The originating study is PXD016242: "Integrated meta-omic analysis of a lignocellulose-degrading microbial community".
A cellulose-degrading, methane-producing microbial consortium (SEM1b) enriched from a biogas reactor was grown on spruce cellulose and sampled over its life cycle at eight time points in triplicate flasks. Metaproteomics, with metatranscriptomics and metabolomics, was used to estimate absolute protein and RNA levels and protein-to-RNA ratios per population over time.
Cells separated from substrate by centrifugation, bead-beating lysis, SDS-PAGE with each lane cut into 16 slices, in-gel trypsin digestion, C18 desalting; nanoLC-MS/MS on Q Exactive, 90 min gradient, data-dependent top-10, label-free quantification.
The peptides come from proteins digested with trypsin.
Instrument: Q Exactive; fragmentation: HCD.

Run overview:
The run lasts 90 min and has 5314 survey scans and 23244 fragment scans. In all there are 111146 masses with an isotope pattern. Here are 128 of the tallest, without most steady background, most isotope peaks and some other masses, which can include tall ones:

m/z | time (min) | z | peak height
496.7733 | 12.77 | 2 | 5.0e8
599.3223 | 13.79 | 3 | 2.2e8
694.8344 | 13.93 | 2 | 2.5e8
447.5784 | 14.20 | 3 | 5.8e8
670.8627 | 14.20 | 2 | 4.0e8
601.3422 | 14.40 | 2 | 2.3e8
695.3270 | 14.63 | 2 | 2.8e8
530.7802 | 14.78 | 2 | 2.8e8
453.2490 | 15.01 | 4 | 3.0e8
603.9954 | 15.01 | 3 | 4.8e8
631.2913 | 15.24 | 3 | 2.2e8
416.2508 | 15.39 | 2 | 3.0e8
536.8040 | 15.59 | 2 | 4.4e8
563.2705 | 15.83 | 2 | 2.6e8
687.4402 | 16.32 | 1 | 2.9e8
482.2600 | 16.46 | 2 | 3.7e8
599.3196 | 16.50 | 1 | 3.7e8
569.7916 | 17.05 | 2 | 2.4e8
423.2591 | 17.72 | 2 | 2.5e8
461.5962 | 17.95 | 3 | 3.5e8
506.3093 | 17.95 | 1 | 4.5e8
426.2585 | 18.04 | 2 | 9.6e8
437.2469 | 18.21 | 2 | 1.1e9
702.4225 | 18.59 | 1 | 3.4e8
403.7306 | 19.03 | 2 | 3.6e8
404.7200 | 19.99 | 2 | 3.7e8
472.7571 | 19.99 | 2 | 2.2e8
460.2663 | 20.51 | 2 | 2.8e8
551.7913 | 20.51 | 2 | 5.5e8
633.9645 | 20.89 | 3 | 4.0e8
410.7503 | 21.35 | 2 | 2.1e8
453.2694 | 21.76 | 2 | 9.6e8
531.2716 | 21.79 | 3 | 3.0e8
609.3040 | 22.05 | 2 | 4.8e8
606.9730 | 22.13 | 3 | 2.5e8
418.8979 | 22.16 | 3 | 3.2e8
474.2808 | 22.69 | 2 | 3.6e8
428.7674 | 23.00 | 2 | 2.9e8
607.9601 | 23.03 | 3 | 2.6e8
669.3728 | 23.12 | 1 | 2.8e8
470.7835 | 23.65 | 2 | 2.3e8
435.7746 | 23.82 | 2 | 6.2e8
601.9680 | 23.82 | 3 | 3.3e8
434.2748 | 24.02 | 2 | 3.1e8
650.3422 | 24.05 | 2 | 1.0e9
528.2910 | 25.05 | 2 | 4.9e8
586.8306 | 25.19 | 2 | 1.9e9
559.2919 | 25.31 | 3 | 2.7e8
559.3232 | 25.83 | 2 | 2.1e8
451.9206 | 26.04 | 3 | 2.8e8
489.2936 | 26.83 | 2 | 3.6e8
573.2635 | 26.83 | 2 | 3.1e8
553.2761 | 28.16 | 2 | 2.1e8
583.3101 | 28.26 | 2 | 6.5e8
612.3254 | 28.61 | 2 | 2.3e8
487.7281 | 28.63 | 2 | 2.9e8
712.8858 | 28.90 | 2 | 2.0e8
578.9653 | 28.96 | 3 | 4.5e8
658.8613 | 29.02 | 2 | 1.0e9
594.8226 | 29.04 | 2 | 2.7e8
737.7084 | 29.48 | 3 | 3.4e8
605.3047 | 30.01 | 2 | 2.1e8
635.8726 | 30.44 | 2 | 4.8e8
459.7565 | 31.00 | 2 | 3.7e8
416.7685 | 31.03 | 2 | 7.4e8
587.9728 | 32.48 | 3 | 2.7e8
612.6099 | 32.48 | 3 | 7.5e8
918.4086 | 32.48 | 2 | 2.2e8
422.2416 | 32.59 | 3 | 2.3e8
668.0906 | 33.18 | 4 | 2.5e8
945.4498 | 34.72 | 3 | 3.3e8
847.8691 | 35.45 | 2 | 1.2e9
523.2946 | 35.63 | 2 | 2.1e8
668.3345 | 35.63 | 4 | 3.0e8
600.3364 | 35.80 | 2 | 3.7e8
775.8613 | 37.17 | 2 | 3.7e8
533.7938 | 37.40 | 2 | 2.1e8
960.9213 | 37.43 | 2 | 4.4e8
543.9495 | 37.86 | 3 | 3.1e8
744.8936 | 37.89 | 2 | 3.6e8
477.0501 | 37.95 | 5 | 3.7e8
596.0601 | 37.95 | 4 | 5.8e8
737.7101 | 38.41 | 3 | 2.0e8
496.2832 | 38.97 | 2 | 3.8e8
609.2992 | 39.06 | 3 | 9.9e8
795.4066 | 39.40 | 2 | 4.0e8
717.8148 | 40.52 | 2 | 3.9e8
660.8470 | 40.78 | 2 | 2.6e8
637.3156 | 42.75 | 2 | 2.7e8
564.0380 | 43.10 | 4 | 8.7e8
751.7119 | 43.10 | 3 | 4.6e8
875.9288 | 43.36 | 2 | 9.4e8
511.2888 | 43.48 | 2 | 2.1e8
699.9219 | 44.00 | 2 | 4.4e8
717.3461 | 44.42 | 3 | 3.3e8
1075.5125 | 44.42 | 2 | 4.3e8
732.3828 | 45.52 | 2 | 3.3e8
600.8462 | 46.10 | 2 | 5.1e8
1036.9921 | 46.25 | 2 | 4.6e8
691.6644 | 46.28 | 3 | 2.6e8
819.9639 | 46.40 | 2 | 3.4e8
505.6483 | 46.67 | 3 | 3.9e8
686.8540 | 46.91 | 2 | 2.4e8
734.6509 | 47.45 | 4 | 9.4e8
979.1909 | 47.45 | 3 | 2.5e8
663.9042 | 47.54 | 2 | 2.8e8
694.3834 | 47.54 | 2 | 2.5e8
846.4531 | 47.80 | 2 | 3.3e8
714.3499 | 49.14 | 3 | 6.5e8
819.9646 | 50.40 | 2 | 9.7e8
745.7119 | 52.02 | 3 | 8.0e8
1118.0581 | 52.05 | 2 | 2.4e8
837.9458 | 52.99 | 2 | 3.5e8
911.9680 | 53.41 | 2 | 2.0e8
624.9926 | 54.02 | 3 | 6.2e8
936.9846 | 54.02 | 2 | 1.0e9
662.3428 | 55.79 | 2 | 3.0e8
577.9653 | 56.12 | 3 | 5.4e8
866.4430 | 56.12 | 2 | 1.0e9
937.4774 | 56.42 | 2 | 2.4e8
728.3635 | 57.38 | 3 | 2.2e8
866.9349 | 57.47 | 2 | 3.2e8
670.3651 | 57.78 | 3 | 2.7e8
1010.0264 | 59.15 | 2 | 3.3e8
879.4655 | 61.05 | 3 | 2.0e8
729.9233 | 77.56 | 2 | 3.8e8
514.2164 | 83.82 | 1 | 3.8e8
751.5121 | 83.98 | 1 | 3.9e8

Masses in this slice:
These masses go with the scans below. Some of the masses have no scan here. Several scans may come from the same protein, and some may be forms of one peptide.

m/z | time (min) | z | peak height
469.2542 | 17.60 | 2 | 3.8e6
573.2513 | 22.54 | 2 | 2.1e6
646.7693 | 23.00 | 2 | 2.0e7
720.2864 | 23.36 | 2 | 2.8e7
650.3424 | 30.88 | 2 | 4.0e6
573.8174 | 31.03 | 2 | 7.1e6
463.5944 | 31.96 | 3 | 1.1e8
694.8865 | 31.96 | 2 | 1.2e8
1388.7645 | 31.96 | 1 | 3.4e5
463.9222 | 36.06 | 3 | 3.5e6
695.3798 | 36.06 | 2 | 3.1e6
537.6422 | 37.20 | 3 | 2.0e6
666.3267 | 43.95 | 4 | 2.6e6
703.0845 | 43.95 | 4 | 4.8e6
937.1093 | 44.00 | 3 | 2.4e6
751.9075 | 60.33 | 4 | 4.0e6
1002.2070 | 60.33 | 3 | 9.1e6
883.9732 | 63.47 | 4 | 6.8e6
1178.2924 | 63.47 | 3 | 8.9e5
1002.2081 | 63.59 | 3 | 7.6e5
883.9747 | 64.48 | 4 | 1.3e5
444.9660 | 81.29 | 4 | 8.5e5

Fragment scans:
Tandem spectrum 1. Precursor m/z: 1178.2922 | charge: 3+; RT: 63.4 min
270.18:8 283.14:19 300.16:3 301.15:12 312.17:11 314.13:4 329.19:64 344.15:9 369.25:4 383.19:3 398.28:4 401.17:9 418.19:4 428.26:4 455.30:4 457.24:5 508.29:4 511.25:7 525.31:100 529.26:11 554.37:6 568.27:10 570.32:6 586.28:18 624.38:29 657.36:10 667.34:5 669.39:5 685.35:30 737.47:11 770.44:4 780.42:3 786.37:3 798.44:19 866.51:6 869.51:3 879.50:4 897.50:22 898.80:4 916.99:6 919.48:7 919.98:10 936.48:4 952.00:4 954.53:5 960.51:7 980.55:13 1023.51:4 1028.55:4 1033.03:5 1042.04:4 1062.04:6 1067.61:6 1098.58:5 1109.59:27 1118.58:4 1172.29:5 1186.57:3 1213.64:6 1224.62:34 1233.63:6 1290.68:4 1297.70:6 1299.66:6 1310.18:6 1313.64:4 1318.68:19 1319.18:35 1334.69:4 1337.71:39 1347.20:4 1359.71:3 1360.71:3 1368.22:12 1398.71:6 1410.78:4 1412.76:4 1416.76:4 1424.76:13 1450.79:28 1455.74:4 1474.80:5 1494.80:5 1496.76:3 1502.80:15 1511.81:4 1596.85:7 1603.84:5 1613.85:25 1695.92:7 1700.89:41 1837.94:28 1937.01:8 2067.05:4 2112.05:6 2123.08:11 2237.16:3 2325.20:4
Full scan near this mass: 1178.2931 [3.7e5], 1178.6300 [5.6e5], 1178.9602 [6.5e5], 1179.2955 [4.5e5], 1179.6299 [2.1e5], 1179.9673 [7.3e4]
Fragment matches:
- 329.19: y(3)
- 428.26: y(4)
- 525.31: y(5)
- 624.38: y(6)
- 737.47: y(7)
- 866.51: y(8)
- 980.55: y(9)
- 1109.59: y(10)
- 1224.62: y(11)
- 1337.71: y(12)
- 1450.79: y(13)
- 1613.85: y(14)
- 1700.89: y(15)
- 1837.94: y(16)
- 919.48: y(16) 2+
- 1937.01: y(17)
- 2123.08: y(19)
- 1062.04: y(19) 2+
- 1118.58: y(20) 2+
- 1233.63: y(22) 2+
- 1318.68: y(24) 2+
- 1368.22: y(25) 2+
- 1424.76: y(26) 2+
- 1502.80: y(28) 2+
- 344.15: b(3)
- 401.17: b(4)
- 529.26: b(5)
- 586.28: b(6)
- 685.35: b(7)
- 798.44: b(8)
- 897.50: b(9)
- 954.53: b(10)
- 1067.61: b(11)
- 1297.70: b(13)
- 1410.78: b(14)
- 1596.85: b(16)
- 1695.92: b(17)
- 916.99: b(18) 2+
- 960.51: b(19) 2+
- 1042.04: b(20) 2+
- 1098.58: b(21) 2+
- 1398.71: b(26) 2+
- 312.17: y(3)-NH3
- 508.29: y(5)-NH3
- 1310.18: y(24)-NH3 2+
- 1359.71: y(25)-NH3 2+
- 511.25: b(5)-H2O
- 568.27: b(6)-H2O
- 667.34: b(7)-H2O
- 780.42: b(8)-H2O
- 879.50: b(9)-H2O
- 952.00: b(19)-NH3 2+
- 1033.03: b(20)-H2O 2+
- 657.36: a(7)
- 770.44: a(8)
- 869.51: a(9)
- 1172.29: precursor-H2O 3+
- 270.18: int. GVL
- 300.16: int. EIG
- 301.15: int. DGK
- 369.25: int. GVLV
- 398.28: int. KGVL
- 919.98: y(16) 2+ M+1
- 1319.18: y(24) 2+ M+1
Top candidate: DLDGKGVLVGLTEIGEVHSYIIDENEIVPVPGR
Confidence in the match: confident, 99%
Close rivals: -
Protein: Citrate synthase (Cthe_3027, A3DJU4, Acetivibrio thermocellus)

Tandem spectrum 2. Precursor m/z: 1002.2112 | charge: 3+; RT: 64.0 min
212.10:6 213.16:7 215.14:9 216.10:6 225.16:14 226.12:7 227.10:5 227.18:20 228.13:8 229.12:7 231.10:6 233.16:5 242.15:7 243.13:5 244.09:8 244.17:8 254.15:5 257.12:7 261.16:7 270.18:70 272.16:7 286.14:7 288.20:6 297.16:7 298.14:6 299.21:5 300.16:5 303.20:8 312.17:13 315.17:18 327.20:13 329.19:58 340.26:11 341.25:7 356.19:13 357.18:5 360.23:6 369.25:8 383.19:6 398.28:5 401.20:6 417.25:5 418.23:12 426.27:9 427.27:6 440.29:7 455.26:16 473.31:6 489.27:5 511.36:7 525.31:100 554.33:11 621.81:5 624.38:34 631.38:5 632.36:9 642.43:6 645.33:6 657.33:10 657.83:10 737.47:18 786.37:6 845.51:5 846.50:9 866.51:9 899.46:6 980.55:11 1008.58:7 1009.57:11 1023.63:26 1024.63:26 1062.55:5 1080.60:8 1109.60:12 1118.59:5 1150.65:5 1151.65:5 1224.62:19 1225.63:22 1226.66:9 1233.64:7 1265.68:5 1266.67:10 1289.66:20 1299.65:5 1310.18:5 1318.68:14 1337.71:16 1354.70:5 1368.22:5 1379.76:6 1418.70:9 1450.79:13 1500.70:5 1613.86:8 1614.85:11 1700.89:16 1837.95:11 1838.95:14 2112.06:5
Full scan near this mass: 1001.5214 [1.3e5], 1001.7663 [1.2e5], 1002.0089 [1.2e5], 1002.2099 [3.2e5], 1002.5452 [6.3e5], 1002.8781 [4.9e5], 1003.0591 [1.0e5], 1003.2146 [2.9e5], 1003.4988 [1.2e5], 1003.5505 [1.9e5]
Against scan 1, this peptide measures about 528.24 Da lighter. Recurring here: that scan's y(13), y(14), y(15), y(16), y(20) 2+, y(22) 2+, y(24) 2+ and y(25) 2+.
Fragment matches:
- 329.19: y(3)
- 525.31: y(5)
- 624.38: y(6)
- 737.47: y(7)
- 866.51: y(8)
- 980.55: y(9)
- 1109.60: y(10)
- 1224.62: y(11)
- 1337.71: y(12)
- 1450.79: y(13)
- 1613.86: y(14)
- 1700.89: y(15)
- 1837.95: y(16)
- 1118.59: y(20) 2+
- 1233.64: y(22) 2+
- 1318.68: y(24) 2+
- 1368.22: y(25) 2+
- 270.18: b(3)
- 369.25: b(4)
- 426.27: b(5)
- 312.17: y(3)-NH3
- 1310.18: y(24)-NH3 2+
- 341.25: a(4)
- 398.28: a(5)
- 213.16: int. VL
- 215.14: int. LT
- 216.10: int. EN-CO
- 227.18: int. II
- 229.12: int. EV
- 231.10: int. TE
- 243.13: int. EI
- 244.09: int. EN
- 254.15: int. VPG
- 272.16: int. GLT
- 286.14: int. GEV
- 300.16: int. EIG
- 357.18: int. NEI
- 401.20: int. GLTE
- 1225.63: y(11) M+1
- 1614.85: y(14) M+1
- 1838.95: y(16) M+1
Top candidate: GVLVGLTEIGEVHSYIIDENEIVPVPGR
Confidence in the match: confident, 99%
Close rivals: -
Protein: Citrate synthase (Cthe_3027, A3DJU4, Acetivibrio thermocellus)

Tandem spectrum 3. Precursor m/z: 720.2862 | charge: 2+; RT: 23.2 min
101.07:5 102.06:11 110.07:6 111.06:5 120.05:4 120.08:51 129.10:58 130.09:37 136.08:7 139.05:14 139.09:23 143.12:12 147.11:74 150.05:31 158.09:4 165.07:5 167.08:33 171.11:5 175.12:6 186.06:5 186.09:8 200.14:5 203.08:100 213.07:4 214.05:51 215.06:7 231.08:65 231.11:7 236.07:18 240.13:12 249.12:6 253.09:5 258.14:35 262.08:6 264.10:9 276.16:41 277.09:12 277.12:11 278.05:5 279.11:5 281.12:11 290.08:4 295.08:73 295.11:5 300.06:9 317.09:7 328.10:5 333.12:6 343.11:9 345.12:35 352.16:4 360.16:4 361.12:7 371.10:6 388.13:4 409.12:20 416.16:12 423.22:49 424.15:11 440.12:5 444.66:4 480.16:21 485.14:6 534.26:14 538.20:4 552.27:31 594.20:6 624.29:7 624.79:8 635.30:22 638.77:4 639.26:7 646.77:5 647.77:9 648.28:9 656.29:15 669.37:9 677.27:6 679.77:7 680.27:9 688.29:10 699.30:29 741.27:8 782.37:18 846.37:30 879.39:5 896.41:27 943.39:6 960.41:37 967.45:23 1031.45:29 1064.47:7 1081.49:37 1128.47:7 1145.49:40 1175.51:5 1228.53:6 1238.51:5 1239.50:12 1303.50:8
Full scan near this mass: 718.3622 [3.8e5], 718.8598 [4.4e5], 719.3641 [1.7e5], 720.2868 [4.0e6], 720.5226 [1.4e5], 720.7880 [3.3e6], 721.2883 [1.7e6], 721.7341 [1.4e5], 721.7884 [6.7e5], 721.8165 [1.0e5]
Fragment matches:
- 147.11: y(1)
- 276.16: y(2)
- 423.22: y(3)
- 552.27: y(4)
- 699.30: y(5)
- 846.37: y(6)
- 960.41: y(7)
- 1031.45: y(8)
- 1145.49: y(9)
- 295.08: b(2)
- 409.12: b(3)
- 480.16: b(4)
- 594.20: b(5)
- 741.27: b(6)
- 129.10: y(1)-H2O
- 130.09: y(1)-NH3
- 258.14: y(2)-H2O
- 534.26: y(4)-H2O
- 635.30: y(5)-CH4SO
- 782.37: y(6)-CH4SO
- 896.41: y(7)-CH4SO
- 943.39: y(7)-NH3
- 967.45: y(8)-CH4SO
- 1081.49: y(9)-CH4SO
- 1128.47: y(9)-NH3
- 688.29: precursor-CH4SO 2+
- 424.15: int. FM(+15.99)E
- 538.20: int. NFM(+15.99)E
- 102.06: imm. E
- 120.08: imm. F
Top candidate: MM(+31.99)NANFM(+15.99)EFEK
Confidence in the match: possible, 60%
Close rivals: M(+31.99)MNANFM(+15.99)EFEK [unlikely, 30%]
The fragments leave the site open.
Protein: Citrate synthase (Cthe_3027, A3DJU4, Acetivibrio thermocellus)

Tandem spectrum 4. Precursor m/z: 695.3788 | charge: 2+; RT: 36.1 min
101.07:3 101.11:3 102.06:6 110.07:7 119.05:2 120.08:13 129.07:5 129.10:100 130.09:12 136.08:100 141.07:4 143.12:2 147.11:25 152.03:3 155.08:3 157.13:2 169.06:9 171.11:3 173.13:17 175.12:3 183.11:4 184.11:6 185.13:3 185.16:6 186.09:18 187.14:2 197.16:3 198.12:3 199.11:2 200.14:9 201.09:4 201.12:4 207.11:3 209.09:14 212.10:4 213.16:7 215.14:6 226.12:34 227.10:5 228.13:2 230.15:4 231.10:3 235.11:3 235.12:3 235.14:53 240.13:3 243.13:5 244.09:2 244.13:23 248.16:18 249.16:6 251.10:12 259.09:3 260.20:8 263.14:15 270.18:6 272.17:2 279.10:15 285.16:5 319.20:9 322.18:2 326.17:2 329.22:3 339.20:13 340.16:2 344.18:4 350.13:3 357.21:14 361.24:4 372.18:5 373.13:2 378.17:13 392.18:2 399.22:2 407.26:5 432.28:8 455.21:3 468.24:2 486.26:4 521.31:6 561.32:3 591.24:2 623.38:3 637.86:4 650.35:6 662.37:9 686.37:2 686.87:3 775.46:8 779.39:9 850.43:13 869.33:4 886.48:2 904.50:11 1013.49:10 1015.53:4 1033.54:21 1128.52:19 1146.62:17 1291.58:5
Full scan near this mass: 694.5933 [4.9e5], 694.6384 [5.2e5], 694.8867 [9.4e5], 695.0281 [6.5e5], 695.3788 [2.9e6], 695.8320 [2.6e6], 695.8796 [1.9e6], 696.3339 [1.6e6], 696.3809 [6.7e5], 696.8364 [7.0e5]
Fragment matches:
- 147.11: y(1)
- 248.16: y(2)
- 319.20: y(3)
- 432.28: y(4)
- 561.32: y(5)
- 662.37: y(6)
- 775.46: y(7)
- 904.50: y(8)
- 1033.54: y(9)
- 1146.62: y(10)
- 637.86: y(11) 2+
- 244.13: b(2)
- 357.21: b(3)
- 486.26: b(4)
- 129.10: y(1)-H2O
- 130.09: y(1)-NH3
- 230.15: y(2)-H2O
- 886.48: y(8)-H2O
- 1015.53: y(9)-H2O
- 226.12: b(2)-H2O
- 227.10: b(2)-NH3
- 339.20: b(3)-H2O
- 468.24: b(4)-H2O
- 329.22: a(3)
- 686.37: precursor-H2O 2+
- 326.17: int. ELT-H2O
- 344.18: int. ELT
- 372.18: int. LEE
- 101.11: imm. K
- 102.06: imm. E
- 686.87: precursor-H2O 2+ M+1
Top candidate: N(+0.98)KLEELTELATK
Confidence in the match: confident, 99%
Close rivals: -
Protein: Citrate synthase (Cthe_3027, A3DJU4, Acetivibrio thermocellus)

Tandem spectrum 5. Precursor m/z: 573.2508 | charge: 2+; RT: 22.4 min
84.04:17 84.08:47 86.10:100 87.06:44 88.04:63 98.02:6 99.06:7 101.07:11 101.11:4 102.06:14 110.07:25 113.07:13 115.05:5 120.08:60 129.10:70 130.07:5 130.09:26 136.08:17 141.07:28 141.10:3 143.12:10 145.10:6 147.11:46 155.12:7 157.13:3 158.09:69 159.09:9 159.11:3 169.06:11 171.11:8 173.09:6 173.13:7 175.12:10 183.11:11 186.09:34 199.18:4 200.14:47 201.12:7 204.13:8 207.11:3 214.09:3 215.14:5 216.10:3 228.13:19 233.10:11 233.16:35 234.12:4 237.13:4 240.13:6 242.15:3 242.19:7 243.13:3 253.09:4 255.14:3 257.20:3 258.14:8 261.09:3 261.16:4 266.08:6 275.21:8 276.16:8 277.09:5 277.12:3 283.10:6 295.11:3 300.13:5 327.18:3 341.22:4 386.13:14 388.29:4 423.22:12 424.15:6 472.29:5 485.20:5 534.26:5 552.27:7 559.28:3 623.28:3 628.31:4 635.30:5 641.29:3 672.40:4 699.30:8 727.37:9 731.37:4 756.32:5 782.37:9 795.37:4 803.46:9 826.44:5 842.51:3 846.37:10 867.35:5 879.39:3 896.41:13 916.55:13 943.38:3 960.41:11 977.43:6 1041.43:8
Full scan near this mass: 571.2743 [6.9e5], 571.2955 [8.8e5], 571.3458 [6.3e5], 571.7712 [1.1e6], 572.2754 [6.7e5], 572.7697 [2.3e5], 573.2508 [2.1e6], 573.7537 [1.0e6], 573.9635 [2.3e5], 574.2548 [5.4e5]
Fragment matches:
- 147.11: y(1)
- 276.16: y(2)
- 423.22: y(3)
- 552.27: y(4)
- 699.30: y(5)
- 846.37: y(6)
- 960.41: y(7)
- 186.09: b(2)
- 300.13: b(3)
- 129.10: y(1)-H2O
- 130.09: y(1)-NH3
- 258.14: y(2)-H2O
- 534.26: y(4)-H2O
- 635.30: y(5)-CH4SO
- 782.37: y(6)-CH4SO
- 896.41: y(7)-CH4SO
- 943.38: y(7)-NH3
- 169.06: b(2)-NH3
- 283.10: b(3)-NH3
- 87.06: a(1)
- 158.09: a(2)
- 424.15: int. FM(+15.99)E
- 84.04: imm. E-H2O
- 84.08: imm. K-NH3
- 101.11: imm. K
- 102.06: imm. E
- 120.08: imm. F
Top candidate: NANFM(+15.99)EFEK
Confidence in the match: confident, 99%
Close rivals: -
Protein: Citrate synthase (Cthe_3027, A3DJU4, Acetivibrio thermocellus)

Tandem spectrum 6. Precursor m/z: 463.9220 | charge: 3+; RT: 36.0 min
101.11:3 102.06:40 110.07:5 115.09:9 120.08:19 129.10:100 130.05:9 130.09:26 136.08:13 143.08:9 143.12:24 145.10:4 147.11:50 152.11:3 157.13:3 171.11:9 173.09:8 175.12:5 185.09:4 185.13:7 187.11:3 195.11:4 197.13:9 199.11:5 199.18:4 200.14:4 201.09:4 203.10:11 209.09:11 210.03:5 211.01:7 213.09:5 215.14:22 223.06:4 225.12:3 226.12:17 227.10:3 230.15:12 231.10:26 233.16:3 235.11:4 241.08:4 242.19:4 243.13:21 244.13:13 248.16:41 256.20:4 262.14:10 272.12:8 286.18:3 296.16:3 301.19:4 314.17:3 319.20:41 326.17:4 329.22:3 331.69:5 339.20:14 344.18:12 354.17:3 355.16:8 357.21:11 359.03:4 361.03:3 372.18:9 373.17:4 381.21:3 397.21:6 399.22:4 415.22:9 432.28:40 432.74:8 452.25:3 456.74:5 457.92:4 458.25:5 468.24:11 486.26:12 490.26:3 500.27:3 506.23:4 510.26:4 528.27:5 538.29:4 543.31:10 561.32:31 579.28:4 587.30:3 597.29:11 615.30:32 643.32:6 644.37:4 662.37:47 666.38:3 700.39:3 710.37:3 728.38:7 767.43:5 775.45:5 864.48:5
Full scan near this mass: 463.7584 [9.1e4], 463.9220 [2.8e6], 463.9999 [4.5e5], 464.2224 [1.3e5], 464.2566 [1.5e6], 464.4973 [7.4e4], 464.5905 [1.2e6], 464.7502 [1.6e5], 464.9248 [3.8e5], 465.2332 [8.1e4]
Same neutral mass as scan 4, at another charge and at about the same time. Recurring here: that scan's b(4), y(1), y(2), y(3), y(4), y(5), y(6) and y(7).
Fragment matches:
- 147.11: y(1)
- 248.16: y(2)
- 319.20: y(3)
- 432.28: y(4)
- 561.32: y(5)
- 662.37: y(6)
- 331.69: y(6) 2+
- 775.45: y(7)
- 244.13: b(2)
- 357.21: b(3)
- 486.26: b(4)
- 615.30: b(5)
- 728.38: b(6)
- 415.22: b(7) 2+
- 129.10: y(1)-H2O
- 130.09: y(1)-NH3
- 230.15: y(2)-H2O
- 301.19: y(3)-H2O
- 543.31: y(5)-H2O
- 644.37: y(6)-H2O
- 226.12: b(2)-H2O
- 227.10: b(2)-NH3
- 339.20: b(3)-H2O
- 468.24: b(4)-H2O
- 597.29: b(5)-H2O
- 710.37: b(6)-H2O
- 329.22: a(3)
- 587.30: a(5)
- 700.39: a(6)
- 457.92: precursor-H2O 3+
- 145.10: int. AT-CO
- 157.13: int. LA-CO
- 173.09: int. AT
- 185.13: int. LA
- 197.13: int. LT-H2O
- 203.10: int. TE-CO
- 213.09: int. TE-H2O
- 215.14: int. LT
- 225.12: int. LE-H2O
- 231.10: int. TE
- 242.19: int. KL
- 243.13: int. LE
- 286.18: int. LAT
- 296.16: int. ELA-H2O
- 314.17: int. ELA
- 326.17: int. ELT-H2O
- 344.18: int. ELT
- 354.17: int. LEE-H2O
- 372.18: int. LEE
- 500.27: int. KLEE
- 101.11: imm. K
- 102.06: imm. E
- 458.25: precursor-H2O 3+ M+1
Top candidate: N(+0.98)KLEELTELATK
Confidence in the match: confident, 99%
Close rivals: -
Protein: Citrate synthase (Cthe_3027, A3DJU4, Acetivibrio thermocellus)

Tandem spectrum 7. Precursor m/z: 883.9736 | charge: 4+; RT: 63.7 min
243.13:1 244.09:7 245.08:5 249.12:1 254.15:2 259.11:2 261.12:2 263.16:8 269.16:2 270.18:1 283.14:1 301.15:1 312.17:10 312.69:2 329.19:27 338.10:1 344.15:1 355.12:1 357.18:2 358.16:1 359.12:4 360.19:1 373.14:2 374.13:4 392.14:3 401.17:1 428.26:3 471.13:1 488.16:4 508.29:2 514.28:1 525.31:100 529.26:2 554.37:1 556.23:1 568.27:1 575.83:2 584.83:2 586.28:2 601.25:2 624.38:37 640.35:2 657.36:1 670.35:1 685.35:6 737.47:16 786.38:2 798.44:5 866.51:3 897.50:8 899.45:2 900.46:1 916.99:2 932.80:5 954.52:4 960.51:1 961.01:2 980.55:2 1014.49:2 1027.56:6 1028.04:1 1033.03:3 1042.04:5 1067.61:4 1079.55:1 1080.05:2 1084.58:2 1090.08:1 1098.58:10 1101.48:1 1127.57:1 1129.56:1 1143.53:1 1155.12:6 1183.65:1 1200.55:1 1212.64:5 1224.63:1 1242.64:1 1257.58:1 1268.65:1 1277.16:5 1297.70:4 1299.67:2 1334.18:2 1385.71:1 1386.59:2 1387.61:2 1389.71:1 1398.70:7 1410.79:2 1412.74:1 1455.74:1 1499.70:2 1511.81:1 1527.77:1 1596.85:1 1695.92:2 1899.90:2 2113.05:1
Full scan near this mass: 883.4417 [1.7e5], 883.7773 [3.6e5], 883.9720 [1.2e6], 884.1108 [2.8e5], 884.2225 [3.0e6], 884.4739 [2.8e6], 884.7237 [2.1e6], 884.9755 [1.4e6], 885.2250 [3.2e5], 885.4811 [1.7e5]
The same neutral mass as scan 1, at another charge and at about the same time. Recurring here: scan 1's y(3), y(4), y(5), y(6), y(7), y(8), y(9) and y(11).
Fragment matches:
- 329.19: y(3)
- 428.26: y(4)
- 525.31: y(5)
- 263.16: y(5) 2+
- 624.38: y(6)
- 312.69: y(6) 2+
- 737.47: y(7)
- 866.51: y(8)
- 980.55: y(9)
- 1224.63: y(11)
- 344.15: b(3)
- 401.17: b(4)
- 529.26: b(5)
- 586.28: b(6)
- 685.35: b(7)
- 798.44: b(8)
- 897.50: b(9)
- 954.52: b(10)
- 1067.61: b(11)
- 584.83: b(12) 2+
- 1297.70: b(13)
- 1410.79: b(14)
- 1596.85: b(16)
- 1695.92: b(17)
- 916.99: b(18) 2+
- 960.51: b(19) 2+
- 1042.04: b(20) 2+
- 1098.58: b(21) 2+
- 1155.12: b(22) 2+
- 1212.64: b(23) 2+
- 1277.16: b(24) 2+
- 1334.18: b(25) 2+
- 1398.70: b(26) 2+
- 932.80: b(26) 3+
- 312.17: y(3)-NH3
- 508.29: y(5)-NH3
- 568.27: b(6)-H2O
- 575.83: b(12)-H2O 2+
- 640.35: b(13)-H2O 2+
- 1033.03: b(20)-H2O 2+
- 1090.08: b(21)-NH3 2+
- 1268.65: b(24)-NH3 2+
- 1389.71: b(26)-H2O 2+
- 657.36: a(7)
- 243.13: int. EI
- 244.09: int. EN
- 245.08: int. DE
- 254.15: int. VPG
- 270.18: int. GVL
- 301.15: int. DGK
- 355.12: int. ENE-H2O
- 357.18: int. NEI
- 358.16: int. IDE
- 359.12: int. DEN
- 373.14: int. ENE
- 488.16: int. DENE
- 961.01: b(19) 2+ M+1
Top candidate: DLDGKGVLVGLTEIGEVHSYIIDENEIVPVPGR
Confidence in the match: confident, 99%
Close rivals: -
Protein: Citrate synthase (Cthe_3027, A3DJU4, Acetivibrio thermocellus)

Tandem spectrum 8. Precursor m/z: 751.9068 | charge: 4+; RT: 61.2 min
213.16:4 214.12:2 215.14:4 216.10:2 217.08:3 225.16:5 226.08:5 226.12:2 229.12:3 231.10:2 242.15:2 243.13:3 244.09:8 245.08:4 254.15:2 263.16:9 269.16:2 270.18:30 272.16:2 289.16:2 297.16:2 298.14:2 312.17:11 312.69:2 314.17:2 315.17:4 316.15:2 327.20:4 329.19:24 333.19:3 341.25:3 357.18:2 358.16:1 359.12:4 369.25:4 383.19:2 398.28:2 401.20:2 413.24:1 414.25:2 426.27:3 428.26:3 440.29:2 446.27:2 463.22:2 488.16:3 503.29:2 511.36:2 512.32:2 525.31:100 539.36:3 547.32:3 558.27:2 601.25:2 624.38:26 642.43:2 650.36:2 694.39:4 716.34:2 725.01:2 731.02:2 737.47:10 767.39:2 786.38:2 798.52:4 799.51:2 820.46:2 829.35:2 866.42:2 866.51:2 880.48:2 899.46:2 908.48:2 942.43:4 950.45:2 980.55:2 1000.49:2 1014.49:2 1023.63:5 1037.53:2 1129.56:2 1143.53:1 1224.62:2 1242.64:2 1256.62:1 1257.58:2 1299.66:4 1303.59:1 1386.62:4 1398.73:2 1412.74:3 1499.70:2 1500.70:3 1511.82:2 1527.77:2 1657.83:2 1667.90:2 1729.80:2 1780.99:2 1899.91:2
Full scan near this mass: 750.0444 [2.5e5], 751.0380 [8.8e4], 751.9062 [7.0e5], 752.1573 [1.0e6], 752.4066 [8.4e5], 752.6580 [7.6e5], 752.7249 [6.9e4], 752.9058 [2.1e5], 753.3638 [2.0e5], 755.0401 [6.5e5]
The same neutral mass as scan 2, at another charge, but 3 min earlier. The peaks in common include scan 2's b(5), y(3), y(5), y(6), y(7), y(8), y(9) and y(11).
Fragment matches:
- 329.19: y(3)
- 428.26: y(4)
- 525.31: y(5)
- 263.16: y(5) 2+
- 624.38: y(6)
- 312.69: y(6) 2+
- 737.47: y(7)
- 866.51: y(8)
- 980.55: y(9)
- 1224.62: y(11)
- 270.18: b(3)
- 369.25: b(4)
- 426.27: b(5)
- 539.36: b(6)
- 1667.90: b(16)
- 1780.99: b(17)
- 312.17: y(3)-NH3
- 341.25: a(4)
- 398.28: a(5)
- 511.36: a(6)
- 213.16: int. VL
- 215.14: int. LT
- 216.10: int. EN-CO
- 217.08: int. DE-CO
- 226.08: int. EN-H2O
- 229.12: int. EV
- 231.10: int. TE
- 243.13: int. EI
- 244.09: int. EN
- 245.08: int. DE
- 254.15: int. VPG
- 272.16: int. GLT
- 357.18: int. NEI
- 358.16: int. IDE
- 359.12: int. DEN
- 401.20: int. GLTE
- 488.16: int. DENE
Top candidate: GVLVGLTEIGEVHSYIIDENEIVPVPGR
Confidence in the match: probable, 90%
Close rivals: -
Protein: Citrate synthase (Cthe_3027, A3DJU4, Acetivibrio thermocellus)

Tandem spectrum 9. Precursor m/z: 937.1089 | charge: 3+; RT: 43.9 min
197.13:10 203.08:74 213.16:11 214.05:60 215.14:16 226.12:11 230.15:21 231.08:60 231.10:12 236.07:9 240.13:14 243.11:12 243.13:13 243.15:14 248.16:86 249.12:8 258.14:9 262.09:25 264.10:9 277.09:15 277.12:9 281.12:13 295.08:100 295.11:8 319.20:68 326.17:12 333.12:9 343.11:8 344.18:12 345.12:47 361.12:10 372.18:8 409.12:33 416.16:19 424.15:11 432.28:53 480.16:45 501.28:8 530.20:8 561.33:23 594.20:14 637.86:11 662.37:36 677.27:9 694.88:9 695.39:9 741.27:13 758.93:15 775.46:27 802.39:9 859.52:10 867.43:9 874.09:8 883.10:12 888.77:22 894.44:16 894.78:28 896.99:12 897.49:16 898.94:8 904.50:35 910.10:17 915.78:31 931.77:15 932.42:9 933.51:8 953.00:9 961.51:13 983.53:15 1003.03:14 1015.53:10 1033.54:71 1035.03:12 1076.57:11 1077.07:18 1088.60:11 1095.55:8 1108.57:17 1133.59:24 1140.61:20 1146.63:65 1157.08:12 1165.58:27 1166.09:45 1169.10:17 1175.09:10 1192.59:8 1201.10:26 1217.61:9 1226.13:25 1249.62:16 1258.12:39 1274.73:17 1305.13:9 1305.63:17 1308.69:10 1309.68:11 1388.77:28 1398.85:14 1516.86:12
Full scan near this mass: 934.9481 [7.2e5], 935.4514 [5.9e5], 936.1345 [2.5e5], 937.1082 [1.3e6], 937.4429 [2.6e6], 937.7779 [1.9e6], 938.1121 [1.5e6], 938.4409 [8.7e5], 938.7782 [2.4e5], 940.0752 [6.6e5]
Compared with scan 6, the neutral mass is about 1419.56 Da heavier. Recurring here: that scan's y(2), y(3), y(4), y(5), y(6) and y(7).
Fragment matches:
- 248.16: y(2)
- 319.20: y(3)
- 432.28: y(4)
- 561.33: y(5)
- 662.37: y(6)
- 775.46: y(7)
- 904.50: y(8)
- 1033.54: y(9)
- 1146.63: y(10)
- 1274.73: y(11)
- 637.86: y(11) 2+
- 1388.77: y(12)
- 694.88: y(12) 2+
- 1516.86: y(13)
- 758.93: y(13) 2+
- 896.99: y(15) 2+
- 961.51: y(16) 2+
- 1035.03: y(17) 2+
- 1108.57: y(18) 2+
- 1165.58: y(19) 2+
- 1201.10: y(20) 2+
- 1258.12: y(21) 2+
- 295.08: b(2)
- 409.12: b(3)
- 480.16: b(4)
- 594.20: b(5)
- 741.27: b(6)
- 230.15: y(2)-H2O
- 1015.53: y(9)-H2O
- 953.00: y(16)-NH3 2+
- 1003.03: y(17)-CH4SO 2+
- 1133.59: y(19)-CH4SO 2+
- 1157.08: y(19)-NH3 2+
- 1169.10: y(20)-CH4SO 2+
- 1192.59: y(20)-NH3 2+
- 1226.13: y(21)-CH4SO 2+
- 1249.62: y(21)-NH3 2+
- 915.78: precursor-CH4SO 3+
- 197.13: int. LT-H2O
- 215.14: int. LT
- 231.10: int. TE
- 240.13: int. EK-H2O
- 243.13: int. LE
- 243.15: int. KN
- 249.12: int. EF-CO
- 258.14: int. EK
- 277.09: int. M(+15.99)E
- 277.12: int. EF
- 295.11: int. FM(+15.99)
- 326.17: int. ELT-H2O
- 344.18: int. ELT
- 372.18: int. LEE
- 424.15: int. FM(+15.99)E
- 695.39: y(12) 2+ M+1
- 897.49: y(15) 2+ M+1
- 1166.09: y(19) 2+ M+1
Top candidate: M(+31.99)MNANFM(+15.99)EFEKNKLEELTELATK
Confidence in the match: possible, 60%
Close rivals: MM(+31.99)NANFM(+15.99)EFEKNKLEELTELATK [unlikely, 30%]
The fragments leave the site open.
Protein: Citrate synthase (Cthe_3027, A3DJU4, Acetivibrio thermocellus)

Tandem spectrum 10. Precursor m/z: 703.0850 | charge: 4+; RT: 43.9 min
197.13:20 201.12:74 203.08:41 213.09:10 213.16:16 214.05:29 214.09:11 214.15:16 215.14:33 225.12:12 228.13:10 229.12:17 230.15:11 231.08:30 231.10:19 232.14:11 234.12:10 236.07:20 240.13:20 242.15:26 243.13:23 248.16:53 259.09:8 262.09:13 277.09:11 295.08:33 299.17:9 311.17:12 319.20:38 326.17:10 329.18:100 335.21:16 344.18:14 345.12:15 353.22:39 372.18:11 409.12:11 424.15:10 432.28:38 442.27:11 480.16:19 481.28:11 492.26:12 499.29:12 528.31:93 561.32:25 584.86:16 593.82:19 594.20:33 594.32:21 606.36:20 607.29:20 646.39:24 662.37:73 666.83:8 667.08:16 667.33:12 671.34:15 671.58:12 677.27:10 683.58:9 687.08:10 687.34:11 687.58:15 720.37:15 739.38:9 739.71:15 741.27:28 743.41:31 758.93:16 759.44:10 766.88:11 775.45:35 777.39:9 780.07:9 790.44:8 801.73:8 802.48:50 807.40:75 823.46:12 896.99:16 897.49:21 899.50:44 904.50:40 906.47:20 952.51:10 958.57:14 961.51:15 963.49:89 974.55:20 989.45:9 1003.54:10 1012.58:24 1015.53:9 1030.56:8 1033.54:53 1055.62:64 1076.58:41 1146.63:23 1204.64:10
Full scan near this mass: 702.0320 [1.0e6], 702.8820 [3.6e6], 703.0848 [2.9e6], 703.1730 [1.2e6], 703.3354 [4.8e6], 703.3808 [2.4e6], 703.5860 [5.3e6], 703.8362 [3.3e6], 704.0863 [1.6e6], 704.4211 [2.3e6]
Against scan 6, the neutral mass is about 1419.57 Da heavier. Recurring here: that scan's y(2), y(3), y(4), y(5), y(6) and y(7).
Fragment matches:
- 248.16: y(2)
- 319.20: y(3)
- 432.28: y(4)
- 561.32: y(5)
- 662.37: y(6)
- 775.45: y(7)
- 904.50: y(8)
- 1033.54: y(9)
- 1146.63: y(10)
- 758.93: y(13) 2+
- 823.46: y(14) 2+
- 896.99: y(15) 2+
- 961.51: y(16) 2+
- 739.38: y(18) 3+
- 777.39: y(19) 3+
- 295.08: b(2)
- 409.12: b(3)
- 480.16: b(4)
- 594.20: b(5)
- 741.27: b(6)
- 230.15: y(2)-H2O
- 1015.53: y(9)-H2O
- 952.51: y(16)-H2O 2+
- 687.08: precursor-CH4SO 4+
- 326.17: int. ELT-H2O
- 344.18: int. ELT
- 372.18: int. LEE
- 424.15: int. FM(+15.99)E
- 687.34: precursor-CH4SO 4+ M+1
- 687.58: precursor-CH4SO 4+ M+2
- 739.71: y(18) 3+ M+1
- 897.49: y(15) 2+ M+1
Top candidate: M(+31.99)MNANFM(+15.99)EFEKNKLEELTELATK
Confidence in the match: possible, 55%
Close rivals: MM(+31.99)NANFM(+15.99)EFEKNKLEELTELATK [unlikely, 35%]
The fragments leave the site open.
Protein: Citrate synthase (Cthe_3027, A3DJU4, Acetivibrio thermocellus)

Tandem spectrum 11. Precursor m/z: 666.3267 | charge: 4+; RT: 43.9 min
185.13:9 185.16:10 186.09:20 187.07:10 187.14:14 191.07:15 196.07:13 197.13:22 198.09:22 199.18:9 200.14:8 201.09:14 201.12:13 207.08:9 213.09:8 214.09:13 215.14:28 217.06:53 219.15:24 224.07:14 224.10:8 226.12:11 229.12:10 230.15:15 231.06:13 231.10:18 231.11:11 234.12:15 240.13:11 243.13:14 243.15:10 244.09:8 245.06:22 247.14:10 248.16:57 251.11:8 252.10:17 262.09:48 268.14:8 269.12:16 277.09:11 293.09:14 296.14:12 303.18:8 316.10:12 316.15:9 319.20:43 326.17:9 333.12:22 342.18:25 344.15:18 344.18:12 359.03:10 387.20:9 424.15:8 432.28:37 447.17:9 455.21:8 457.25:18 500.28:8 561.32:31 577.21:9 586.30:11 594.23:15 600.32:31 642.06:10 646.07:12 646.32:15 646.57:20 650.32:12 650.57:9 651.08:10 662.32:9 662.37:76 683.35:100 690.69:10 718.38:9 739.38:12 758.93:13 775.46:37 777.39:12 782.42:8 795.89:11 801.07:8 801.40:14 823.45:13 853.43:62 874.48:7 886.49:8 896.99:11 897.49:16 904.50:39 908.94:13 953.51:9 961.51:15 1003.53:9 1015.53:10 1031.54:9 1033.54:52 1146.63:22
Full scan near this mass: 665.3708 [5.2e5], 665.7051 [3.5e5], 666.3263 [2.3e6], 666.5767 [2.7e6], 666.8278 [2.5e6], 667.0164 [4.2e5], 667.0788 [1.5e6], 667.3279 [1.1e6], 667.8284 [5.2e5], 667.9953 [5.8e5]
Compared with scan 6, the neutral mass is about 1272.53 Da heavier. Recurring here: that scan's y(2), y(3), y(4), y(5), y(6) and y(7).
Fragment matches:
- 248.16: y(2)
- 319.20: y(3)
- 432.28: y(4)
- 561.32: y(5)
- 662.37: y(6)
- 775.46: y(7)
- 904.50: y(8)
- 1033.54: y(9)
- 1146.63: y(10)
- 758.93: y(13) 2+
- 823.45: y(14) 2+
- 896.99: y(15) 2+
- 961.51: y(16) 2+
- 739.38: y(18) 3+
- 777.39: y(19) 3+
- 801.07: y(20) 3+
- 262.09: b(2)
- 333.12: b(3)
- 447.17: b(4)
- 594.23: b(5)
- 230.15: y(2)-H2O
- 886.49: y(8)-H2O
- 1015.53: y(9)-H2O
- 198.09: b(2)-CH4SO
- 245.06: b(2)-NH3
- 269.12: b(3)-CH4SO
- 316.10: b(3)-NH3
- 577.21: b(5)-NH3
- 650.32: precursor-CH4SO 4+
- 326.17: int. ELT-H2O
- 344.18: int. ELT
- 424.15: int. FM(+15.99)E
- 500.28: int. EKNK
- 650.57: precursor-CH4SO 4+ M+1
- 801.40: y(20) 3+ M+1
- 897.49: y(15) 2+ M+1
Top candidate: M(+15.99)NANFM(+15.99)EFEKNKLEELTELATK
Confidence in the match: confident, 99%
Close rivals: -
Protein: Citrate synthase (Cthe_3027, A3DJU4, Acetivibrio thermocellus)

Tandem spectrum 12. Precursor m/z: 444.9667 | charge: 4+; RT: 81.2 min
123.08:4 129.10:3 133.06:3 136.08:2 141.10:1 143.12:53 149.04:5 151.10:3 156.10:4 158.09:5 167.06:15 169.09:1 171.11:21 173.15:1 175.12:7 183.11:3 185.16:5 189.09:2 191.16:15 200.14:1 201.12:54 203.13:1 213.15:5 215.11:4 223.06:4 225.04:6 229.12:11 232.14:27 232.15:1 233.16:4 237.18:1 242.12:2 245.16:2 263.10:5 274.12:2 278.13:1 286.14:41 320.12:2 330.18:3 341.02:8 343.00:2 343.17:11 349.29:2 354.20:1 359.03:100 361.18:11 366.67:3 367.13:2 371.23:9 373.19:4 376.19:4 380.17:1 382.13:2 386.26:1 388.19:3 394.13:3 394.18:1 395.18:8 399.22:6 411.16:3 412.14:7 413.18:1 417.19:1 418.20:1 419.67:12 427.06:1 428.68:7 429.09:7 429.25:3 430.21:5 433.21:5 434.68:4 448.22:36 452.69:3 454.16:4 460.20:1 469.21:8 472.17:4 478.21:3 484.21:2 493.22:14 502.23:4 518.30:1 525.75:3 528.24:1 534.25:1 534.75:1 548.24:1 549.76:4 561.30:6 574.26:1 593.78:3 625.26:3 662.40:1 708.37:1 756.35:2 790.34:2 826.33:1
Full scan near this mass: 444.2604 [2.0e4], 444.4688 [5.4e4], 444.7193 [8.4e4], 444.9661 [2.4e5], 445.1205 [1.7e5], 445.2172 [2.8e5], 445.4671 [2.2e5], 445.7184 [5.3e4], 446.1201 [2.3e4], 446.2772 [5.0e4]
Fragment matches: none made
Top candidate: unidentified

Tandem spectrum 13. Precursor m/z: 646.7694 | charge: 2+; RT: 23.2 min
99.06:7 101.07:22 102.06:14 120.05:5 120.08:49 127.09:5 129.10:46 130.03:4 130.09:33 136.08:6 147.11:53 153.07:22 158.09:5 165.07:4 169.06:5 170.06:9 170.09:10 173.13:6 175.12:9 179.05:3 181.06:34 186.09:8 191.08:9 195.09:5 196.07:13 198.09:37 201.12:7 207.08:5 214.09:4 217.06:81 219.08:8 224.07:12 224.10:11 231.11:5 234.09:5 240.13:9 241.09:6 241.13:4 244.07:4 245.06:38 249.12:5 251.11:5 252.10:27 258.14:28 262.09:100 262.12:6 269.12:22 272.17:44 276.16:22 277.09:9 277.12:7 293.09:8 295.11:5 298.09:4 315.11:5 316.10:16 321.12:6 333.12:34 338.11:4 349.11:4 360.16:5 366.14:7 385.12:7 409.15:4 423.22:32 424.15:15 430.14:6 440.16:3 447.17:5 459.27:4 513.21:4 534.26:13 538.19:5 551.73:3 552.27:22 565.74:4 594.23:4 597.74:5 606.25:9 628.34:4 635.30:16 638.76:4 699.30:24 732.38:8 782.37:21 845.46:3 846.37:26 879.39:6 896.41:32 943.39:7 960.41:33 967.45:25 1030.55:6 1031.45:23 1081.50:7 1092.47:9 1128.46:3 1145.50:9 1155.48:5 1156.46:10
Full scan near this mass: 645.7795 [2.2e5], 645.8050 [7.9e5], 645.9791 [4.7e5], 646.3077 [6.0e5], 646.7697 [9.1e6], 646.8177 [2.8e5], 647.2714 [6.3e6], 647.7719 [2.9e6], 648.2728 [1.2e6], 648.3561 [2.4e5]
Relative to scan 5, this peptide measures about 147.04 Da heavier. Shared peaks include that scan's y(1), y(2), y(3), y(4), y(5), y(6) and y(7). Moved by the same mass: that scan's b(2) to 333.12 (b(3) here), b(3) to 447.17 (b(4) here).
Fragment matches:
- 147.11: y(1)
- 276.16: y(2)
- 423.22: y(3)
- 552.27: y(4)
- 699.30: y(5)
- 846.37: y(6)
- 960.41: y(7)
- 1031.45: y(8)
- 1145.50: y(9)
- 262.09: b(2)
- 333.12: b(3)
- 447.17: b(4)
- 594.23: b(5)
- 129.10: y(1)-H2O
- 130.09: y(1)-NH3
- 258.14: y(2)-H2O
- 534.26: y(4)-H2O
- 635.30: y(5)-CH4SO
- 782.37: y(6)-CH4SO
- 896.41: y(7)-CH4SO
- 943.39: y(7)-NH3
- 967.45: y(8)-CH4SO
- 1081.50: y(9)-CH4SO
- 1128.46: y(9)-NH3
- 198.09: b(2)-CH4SO
- 244.07: b(2)-H2O
- 245.06: b(2)-NH3
- 269.12: b(3)-CH4SO
- 315.11: b(3)-H2O
- 316.10: b(3)-NH3
- 430.14: b(4)-NH3
- 120.05: a(1)
- 234.09: a(2)
- 158.09: int. NA-CO
- 186.09: int. NA
- 249.12: int. EF-CO
- 277.09: int. M(+15.99)E
- 277.12: int. EF
- 295.11: int. FM(+15.99)
- 409.15: int. NFM(+15.99)
- 424.15: int. FM(+15.99)E
- 538.19: int. NFM(+15.99)E
- 102.06: imm. E
- 120.08: imm. F
Top candidate: M(+15.99)NANFM(+15.99)EFEK
Confidence in the match: confident, 99%
Close rivals: -
Protein: Citrate synthase (Cthe_3027, A3DJU4, Acetivibrio thermocellus)

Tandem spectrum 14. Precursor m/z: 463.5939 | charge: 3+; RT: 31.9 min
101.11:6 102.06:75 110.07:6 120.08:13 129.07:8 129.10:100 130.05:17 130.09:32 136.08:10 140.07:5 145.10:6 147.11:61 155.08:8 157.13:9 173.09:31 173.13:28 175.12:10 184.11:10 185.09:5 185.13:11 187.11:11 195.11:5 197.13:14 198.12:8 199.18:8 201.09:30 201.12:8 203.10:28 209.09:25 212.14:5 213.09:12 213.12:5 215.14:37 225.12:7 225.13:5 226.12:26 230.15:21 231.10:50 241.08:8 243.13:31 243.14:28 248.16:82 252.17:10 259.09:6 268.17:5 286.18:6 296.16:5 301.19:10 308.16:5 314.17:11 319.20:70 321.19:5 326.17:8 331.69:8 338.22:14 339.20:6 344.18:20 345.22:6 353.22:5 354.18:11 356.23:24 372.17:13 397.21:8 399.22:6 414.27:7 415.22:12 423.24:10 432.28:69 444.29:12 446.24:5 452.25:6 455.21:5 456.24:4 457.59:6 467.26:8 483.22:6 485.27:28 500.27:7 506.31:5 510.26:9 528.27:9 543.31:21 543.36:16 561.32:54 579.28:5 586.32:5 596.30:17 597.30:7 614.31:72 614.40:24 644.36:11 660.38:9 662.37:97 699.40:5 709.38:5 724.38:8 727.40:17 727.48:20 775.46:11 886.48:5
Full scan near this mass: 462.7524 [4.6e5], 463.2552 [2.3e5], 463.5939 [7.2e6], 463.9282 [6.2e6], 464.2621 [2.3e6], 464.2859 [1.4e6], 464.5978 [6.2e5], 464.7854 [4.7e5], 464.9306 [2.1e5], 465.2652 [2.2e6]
Against scan 4, the neutral mass is about 0.98 Da lighter. Shared peaks include scan 4's y(1), y(2), y(3), y(4), y(5), y(6) and y(7). Shifted by that mass: that scan's b(2) to 243.14, b(3) to 356.23, b(4) to 485.27.
Fragment matches:
- 147.11: y(1)
- 248.16: y(2)
- 319.20: y(3)
- 432.28: y(4)
- 561.32: y(5)
- 662.37: y(6)
- 331.69: y(6) 2+
- 775.46: y(7)
- 243.14: b(2)
- 356.23: b(3)
- 485.27: b(4)
- 614.31: b(5)
- 727.40: b(6)
- 129.10: y(1)-H2O
- 130.09: y(1)-NH3
- 230.15: y(2)-H2O
- 301.19: y(3)-H2O
- 414.27: y(4)-H2O
- 543.31: y(5)-H2O
- 644.36: y(6)-H2O
- 886.48: y(8)-H2O
- 225.13: b(2)-H2O
- 226.12: b(2)-NH3
- 338.22: b(3)-H2O
- 339.20: b(3)-NH3
- 467.26: b(4)-H2O
- 596.30: b(5)-H2O
- 709.38: b(6)-H2O
- 586.32: a(5)
- 699.40: a(6)
- 457.59: precursor-H2O 3+
- 145.10: int. AT-CO
- 155.08: int. AT-H2O
- 157.13: int. LA-CO
- 173.09: int. AT
- 185.13: int. LA
- 197.13: int. LT-H2O
- 203.10: int. TE-CO
- 213.09: int. TE-H2O
- 215.14: int. LT
- 225.12: int. LE-H2O
- 231.10: int. TE
- 241.08: int. EE-H2O
- 243.13: int. LE
- 259.09: int. EE
- 268.17: int. LAT-H2O
- 286.18: int. LAT
- 296.16: int. ELA-H2O
- 314.17: int. ELA
- 326.17: int. ELT-H2O
- 344.18: int. ELT
- 372.17: int. LEE
- 415.22: int. TELA
- 500.27: int. KLEE
- 101.11: imm. K
- 102.06: imm. E
Top candidate: NKLEELTELATK
Confidence in the match: confident, 99%
Close rivals: -
Protein: Citrate synthase (Cthe_3027, A3DJU4, Acetivibrio thermocellus)

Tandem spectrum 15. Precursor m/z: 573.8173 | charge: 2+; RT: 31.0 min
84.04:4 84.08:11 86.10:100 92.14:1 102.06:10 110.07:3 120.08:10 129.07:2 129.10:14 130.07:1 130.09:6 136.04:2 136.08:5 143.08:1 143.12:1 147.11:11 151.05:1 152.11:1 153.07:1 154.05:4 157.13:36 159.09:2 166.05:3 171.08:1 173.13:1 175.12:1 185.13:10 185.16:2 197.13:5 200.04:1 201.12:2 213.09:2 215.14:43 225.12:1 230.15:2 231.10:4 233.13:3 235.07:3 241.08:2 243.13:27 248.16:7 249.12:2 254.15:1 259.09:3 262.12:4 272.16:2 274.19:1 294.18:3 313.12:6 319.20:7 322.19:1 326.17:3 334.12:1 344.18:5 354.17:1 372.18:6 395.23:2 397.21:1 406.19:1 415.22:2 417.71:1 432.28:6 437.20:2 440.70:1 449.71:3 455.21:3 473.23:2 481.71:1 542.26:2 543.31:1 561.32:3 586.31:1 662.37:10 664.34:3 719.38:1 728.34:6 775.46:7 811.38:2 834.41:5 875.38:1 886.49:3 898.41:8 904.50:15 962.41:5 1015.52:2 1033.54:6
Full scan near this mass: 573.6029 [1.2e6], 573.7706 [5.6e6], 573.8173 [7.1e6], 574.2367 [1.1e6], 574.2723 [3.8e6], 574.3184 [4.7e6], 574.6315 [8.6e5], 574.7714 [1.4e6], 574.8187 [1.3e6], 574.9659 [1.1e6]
Relative to scan 14, the neutral mass is about 242.14 Da lighter. Recurring here: that scan's y(1), y(2), y(3), y(4), y(5), y(6) and y(7). Moved by the same mass: scan 14's b(4) to 243.13 (b(2) here), b(5) to 372.18 (b(3) here).
Fragment matches:
- 147.11: y(1)
- 248.16: y(2)
- 319.20: y(3)
- 432.28: y(4)
- 561.32: y(5)
- 662.37: y(6)
- 775.46: y(7)
- 904.50: y(8)
- 1033.54: y(9)
- 243.13: b(2)
- 372.18: b(3)
- 586.31: b(5)
- 129.10: y(1)-H2O
- 130.09: y(1)-NH3
- 230.15: y(2)-H2O
- 543.31: y(5)-H2O
- 272.16: y(5)-H2O 2+
- 886.49: y(8)-H2O
- 1015.52: y(9)-H2O
- 225.12: b(2)-H2O
- 354.17: b(3)-H2O
- 215.14: a(2)
- 344.18: a(3)
- 213.09: int. TE-H2O
- 231.10: int. TE
- 241.08: int. EE-H2O
- 259.09: int. EE
- 415.22: int. TELA
- 473.23: int. EELT
- 84.04: imm. E-H2O
- 84.08: imm. K-NH3
- 86.10: imm. L/I
- 102.06: imm. E
Top candidate: LEELTELATK
Confidence in the match: confident, 99%
Close rivals: -
Protein: Citrate synthase (Cthe_3027, A3DJU4, Acetivibrio thermocellus)
Probable co-eluting peptide: ALSM(+15.99)WM(+15.99)TFK (2+, m/z 573.77): b(2) 185.13, y(2) 294.18, y(3) 395.23, y(4) 542.26, y(5) 728.34, y(6) 875.38, y(7) 962.41

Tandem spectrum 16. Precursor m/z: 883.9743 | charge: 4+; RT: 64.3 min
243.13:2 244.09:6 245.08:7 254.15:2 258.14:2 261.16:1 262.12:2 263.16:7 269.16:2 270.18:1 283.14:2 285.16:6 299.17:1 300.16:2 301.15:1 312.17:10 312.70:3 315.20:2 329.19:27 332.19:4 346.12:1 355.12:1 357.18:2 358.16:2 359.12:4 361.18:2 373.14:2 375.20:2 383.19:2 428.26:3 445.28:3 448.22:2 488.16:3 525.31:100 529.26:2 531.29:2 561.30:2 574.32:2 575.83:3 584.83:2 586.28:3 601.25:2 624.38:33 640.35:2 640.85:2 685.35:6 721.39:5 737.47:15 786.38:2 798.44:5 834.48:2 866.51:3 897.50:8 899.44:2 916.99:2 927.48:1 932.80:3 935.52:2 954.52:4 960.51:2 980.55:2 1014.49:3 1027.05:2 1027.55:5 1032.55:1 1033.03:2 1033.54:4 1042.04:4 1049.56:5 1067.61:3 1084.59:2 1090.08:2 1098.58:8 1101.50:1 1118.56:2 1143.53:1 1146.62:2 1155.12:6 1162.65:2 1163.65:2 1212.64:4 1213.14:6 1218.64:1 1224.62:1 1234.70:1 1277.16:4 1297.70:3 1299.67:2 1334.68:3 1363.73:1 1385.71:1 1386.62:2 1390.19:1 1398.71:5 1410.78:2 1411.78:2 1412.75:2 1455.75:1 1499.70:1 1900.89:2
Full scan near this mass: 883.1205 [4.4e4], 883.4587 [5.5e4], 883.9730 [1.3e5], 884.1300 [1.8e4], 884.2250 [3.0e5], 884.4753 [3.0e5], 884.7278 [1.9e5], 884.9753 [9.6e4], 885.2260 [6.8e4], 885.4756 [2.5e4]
The same precursor as scan 7. The peaks in common include that scan's y(5), y(5) 2+, y(6), y(6) 2+, y(7), y(8), y(9) and y(11).
Fragment matches:
- 329.19: y(3)
- 428.26: y(4)
- 525.31: y(5)
- 263.16: y(5) 2+
- 624.38: y(6)
- 312.70: y(6) 2+
- 737.47: y(7)
- 866.51: y(8)
- 980.55: y(9)
- 1224.62: y(11)
- 1033.54: y(18) 2+
- 529.26: b(5)
- 586.28: b(6)
- 685.35: b(7)
- 798.44: b(8)
- 897.50: b(9)
- 954.52: b(10)
- 1067.61: b(11)
- 584.83: b(12) 2+
- 1297.70: b(13)
- 1410.78: b(14)
- 916.99: b(18) 2+
- 960.51: b(19) 2+
- 1042.04: b(20) 2+
- 1098.58: b(21) 2+
- 1155.12: b(22) 2+
- 1212.64: b(23) 2+
- 1277.16: b(24) 2+
- 1398.71: b(26) 2+
- 932.80: b(26) 3+
- 312.17: y(3)-NH3
- 575.83: b(12)-H2O 2+
- 640.35: b(13)-H2O 2+
- 1033.03: b(20)-H2O 2+
- 1390.19: b(26)-NH3 2+
- 243.13: int. EI
- 244.09: int. EN
- 245.08: int. DE
- 254.15: int. VPG
- 270.18: int. GVL
- 300.16: int. EIG
- 301.15: int. DGK
- 355.12: int. ENE-H2O
- 357.18: int. NEI
- 358.16: int. IDE
- 359.12: int. DEN
- 373.14: int. ENE
- 488.16: int. DENE
- 640.85: b(13)-H2O 2+ M+1
- 1213.14: b(23) 2+ M+1
- 1411.78: b(14) M+1
Top candidate: DLDGKGVLVGLTEIGEVHSYIIDENEIVPVPGR
Confidence in the match: confident, 99%
Close rivals: -
Protein: Citrate synthase (Cthe_3027, A3DJU4, Acetivibrio thermocellus)

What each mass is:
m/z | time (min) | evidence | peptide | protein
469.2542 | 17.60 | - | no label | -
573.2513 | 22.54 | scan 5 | NANFM(+15.99)EFEK | Citrate synthase (A3DJU4)
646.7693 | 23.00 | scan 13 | M(+15.99)NANFM(+15.99)EFEK | Citrate synthase (A3DJU4)
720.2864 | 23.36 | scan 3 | MM(+31.99)NANFM(+15.99)EFEK (site uncertain) | Citrate synthase (A3DJU4)
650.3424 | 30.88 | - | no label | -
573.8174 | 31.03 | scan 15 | LEELTELATK | Citrate synthase (A3DJU4)
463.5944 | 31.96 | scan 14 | NKLEELTELATK | Citrate synthase (A3DJU4)
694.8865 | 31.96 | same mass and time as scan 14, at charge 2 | NKLEELTELATK | Citrate synthase (A3DJU4)
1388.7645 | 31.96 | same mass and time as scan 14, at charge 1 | NKLEELTELATK | Citrate synthase (A3DJU4)
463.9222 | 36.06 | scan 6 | N(+0.98)KLEELTELATK | Citrate synthase (A3DJU4)
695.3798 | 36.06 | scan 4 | N(+0.98)KLEELTELATK | Citrate synthase (A3DJU4)
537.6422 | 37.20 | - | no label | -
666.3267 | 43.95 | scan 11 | M(+15.99)NANFM(+15.99)EFEKNKLEELTELATK | Citrate synthase (A3DJU4)
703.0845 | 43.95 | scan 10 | M(+31.99)MNANFM(+15.99)EFEKNKLEELTELATK (site uncertain) | Citrate synthase (A3DJU4)
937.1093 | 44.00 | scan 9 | M(+31.99)MNANFM(+15.99)EFEKNKLEELTELATK (site uncertain) | Citrate synthase (A3DJU4)
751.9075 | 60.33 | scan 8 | GVLVGLTEIGEVHSYIIDENEIVPVPGR | Citrate synthase (A3DJU4)
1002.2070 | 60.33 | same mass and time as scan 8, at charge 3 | GVLVGLTEIGEVHSYIIDENEIVPVPGR | Citrate synthase (A3DJU4)
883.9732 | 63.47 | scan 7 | DLDGKGVLVGLTEIGEVHSYIIDENEIVPVPGR | Citrate synthase (A3DJU4)
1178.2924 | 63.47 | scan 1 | DLDGKGVLVGLTEIGEVHSYIIDENEIVPVPGR | Citrate synthase (A3DJU4)
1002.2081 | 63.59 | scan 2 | GVLVGLTEIGEVHSYIIDENEIVPVPGR | Citrate synthase (A3DJU4)
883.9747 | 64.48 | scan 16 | DLDGKGVLVGLTEIGEVHSYIIDENEIVPVPGR | Citrate synthase (A3DJU4)
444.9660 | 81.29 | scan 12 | no label | -

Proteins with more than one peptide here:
- Scans 1, 2, 3, 4, 5, 6, 7, 8, 9, 10, 11, 13, 14, 15 and 16: 9 peptides of Citrate synthase (Cthe_3027, A3DJU4, Acetivibrio thermocellus). These scans cover residues 1-23 and 43-75 of its 456 residues.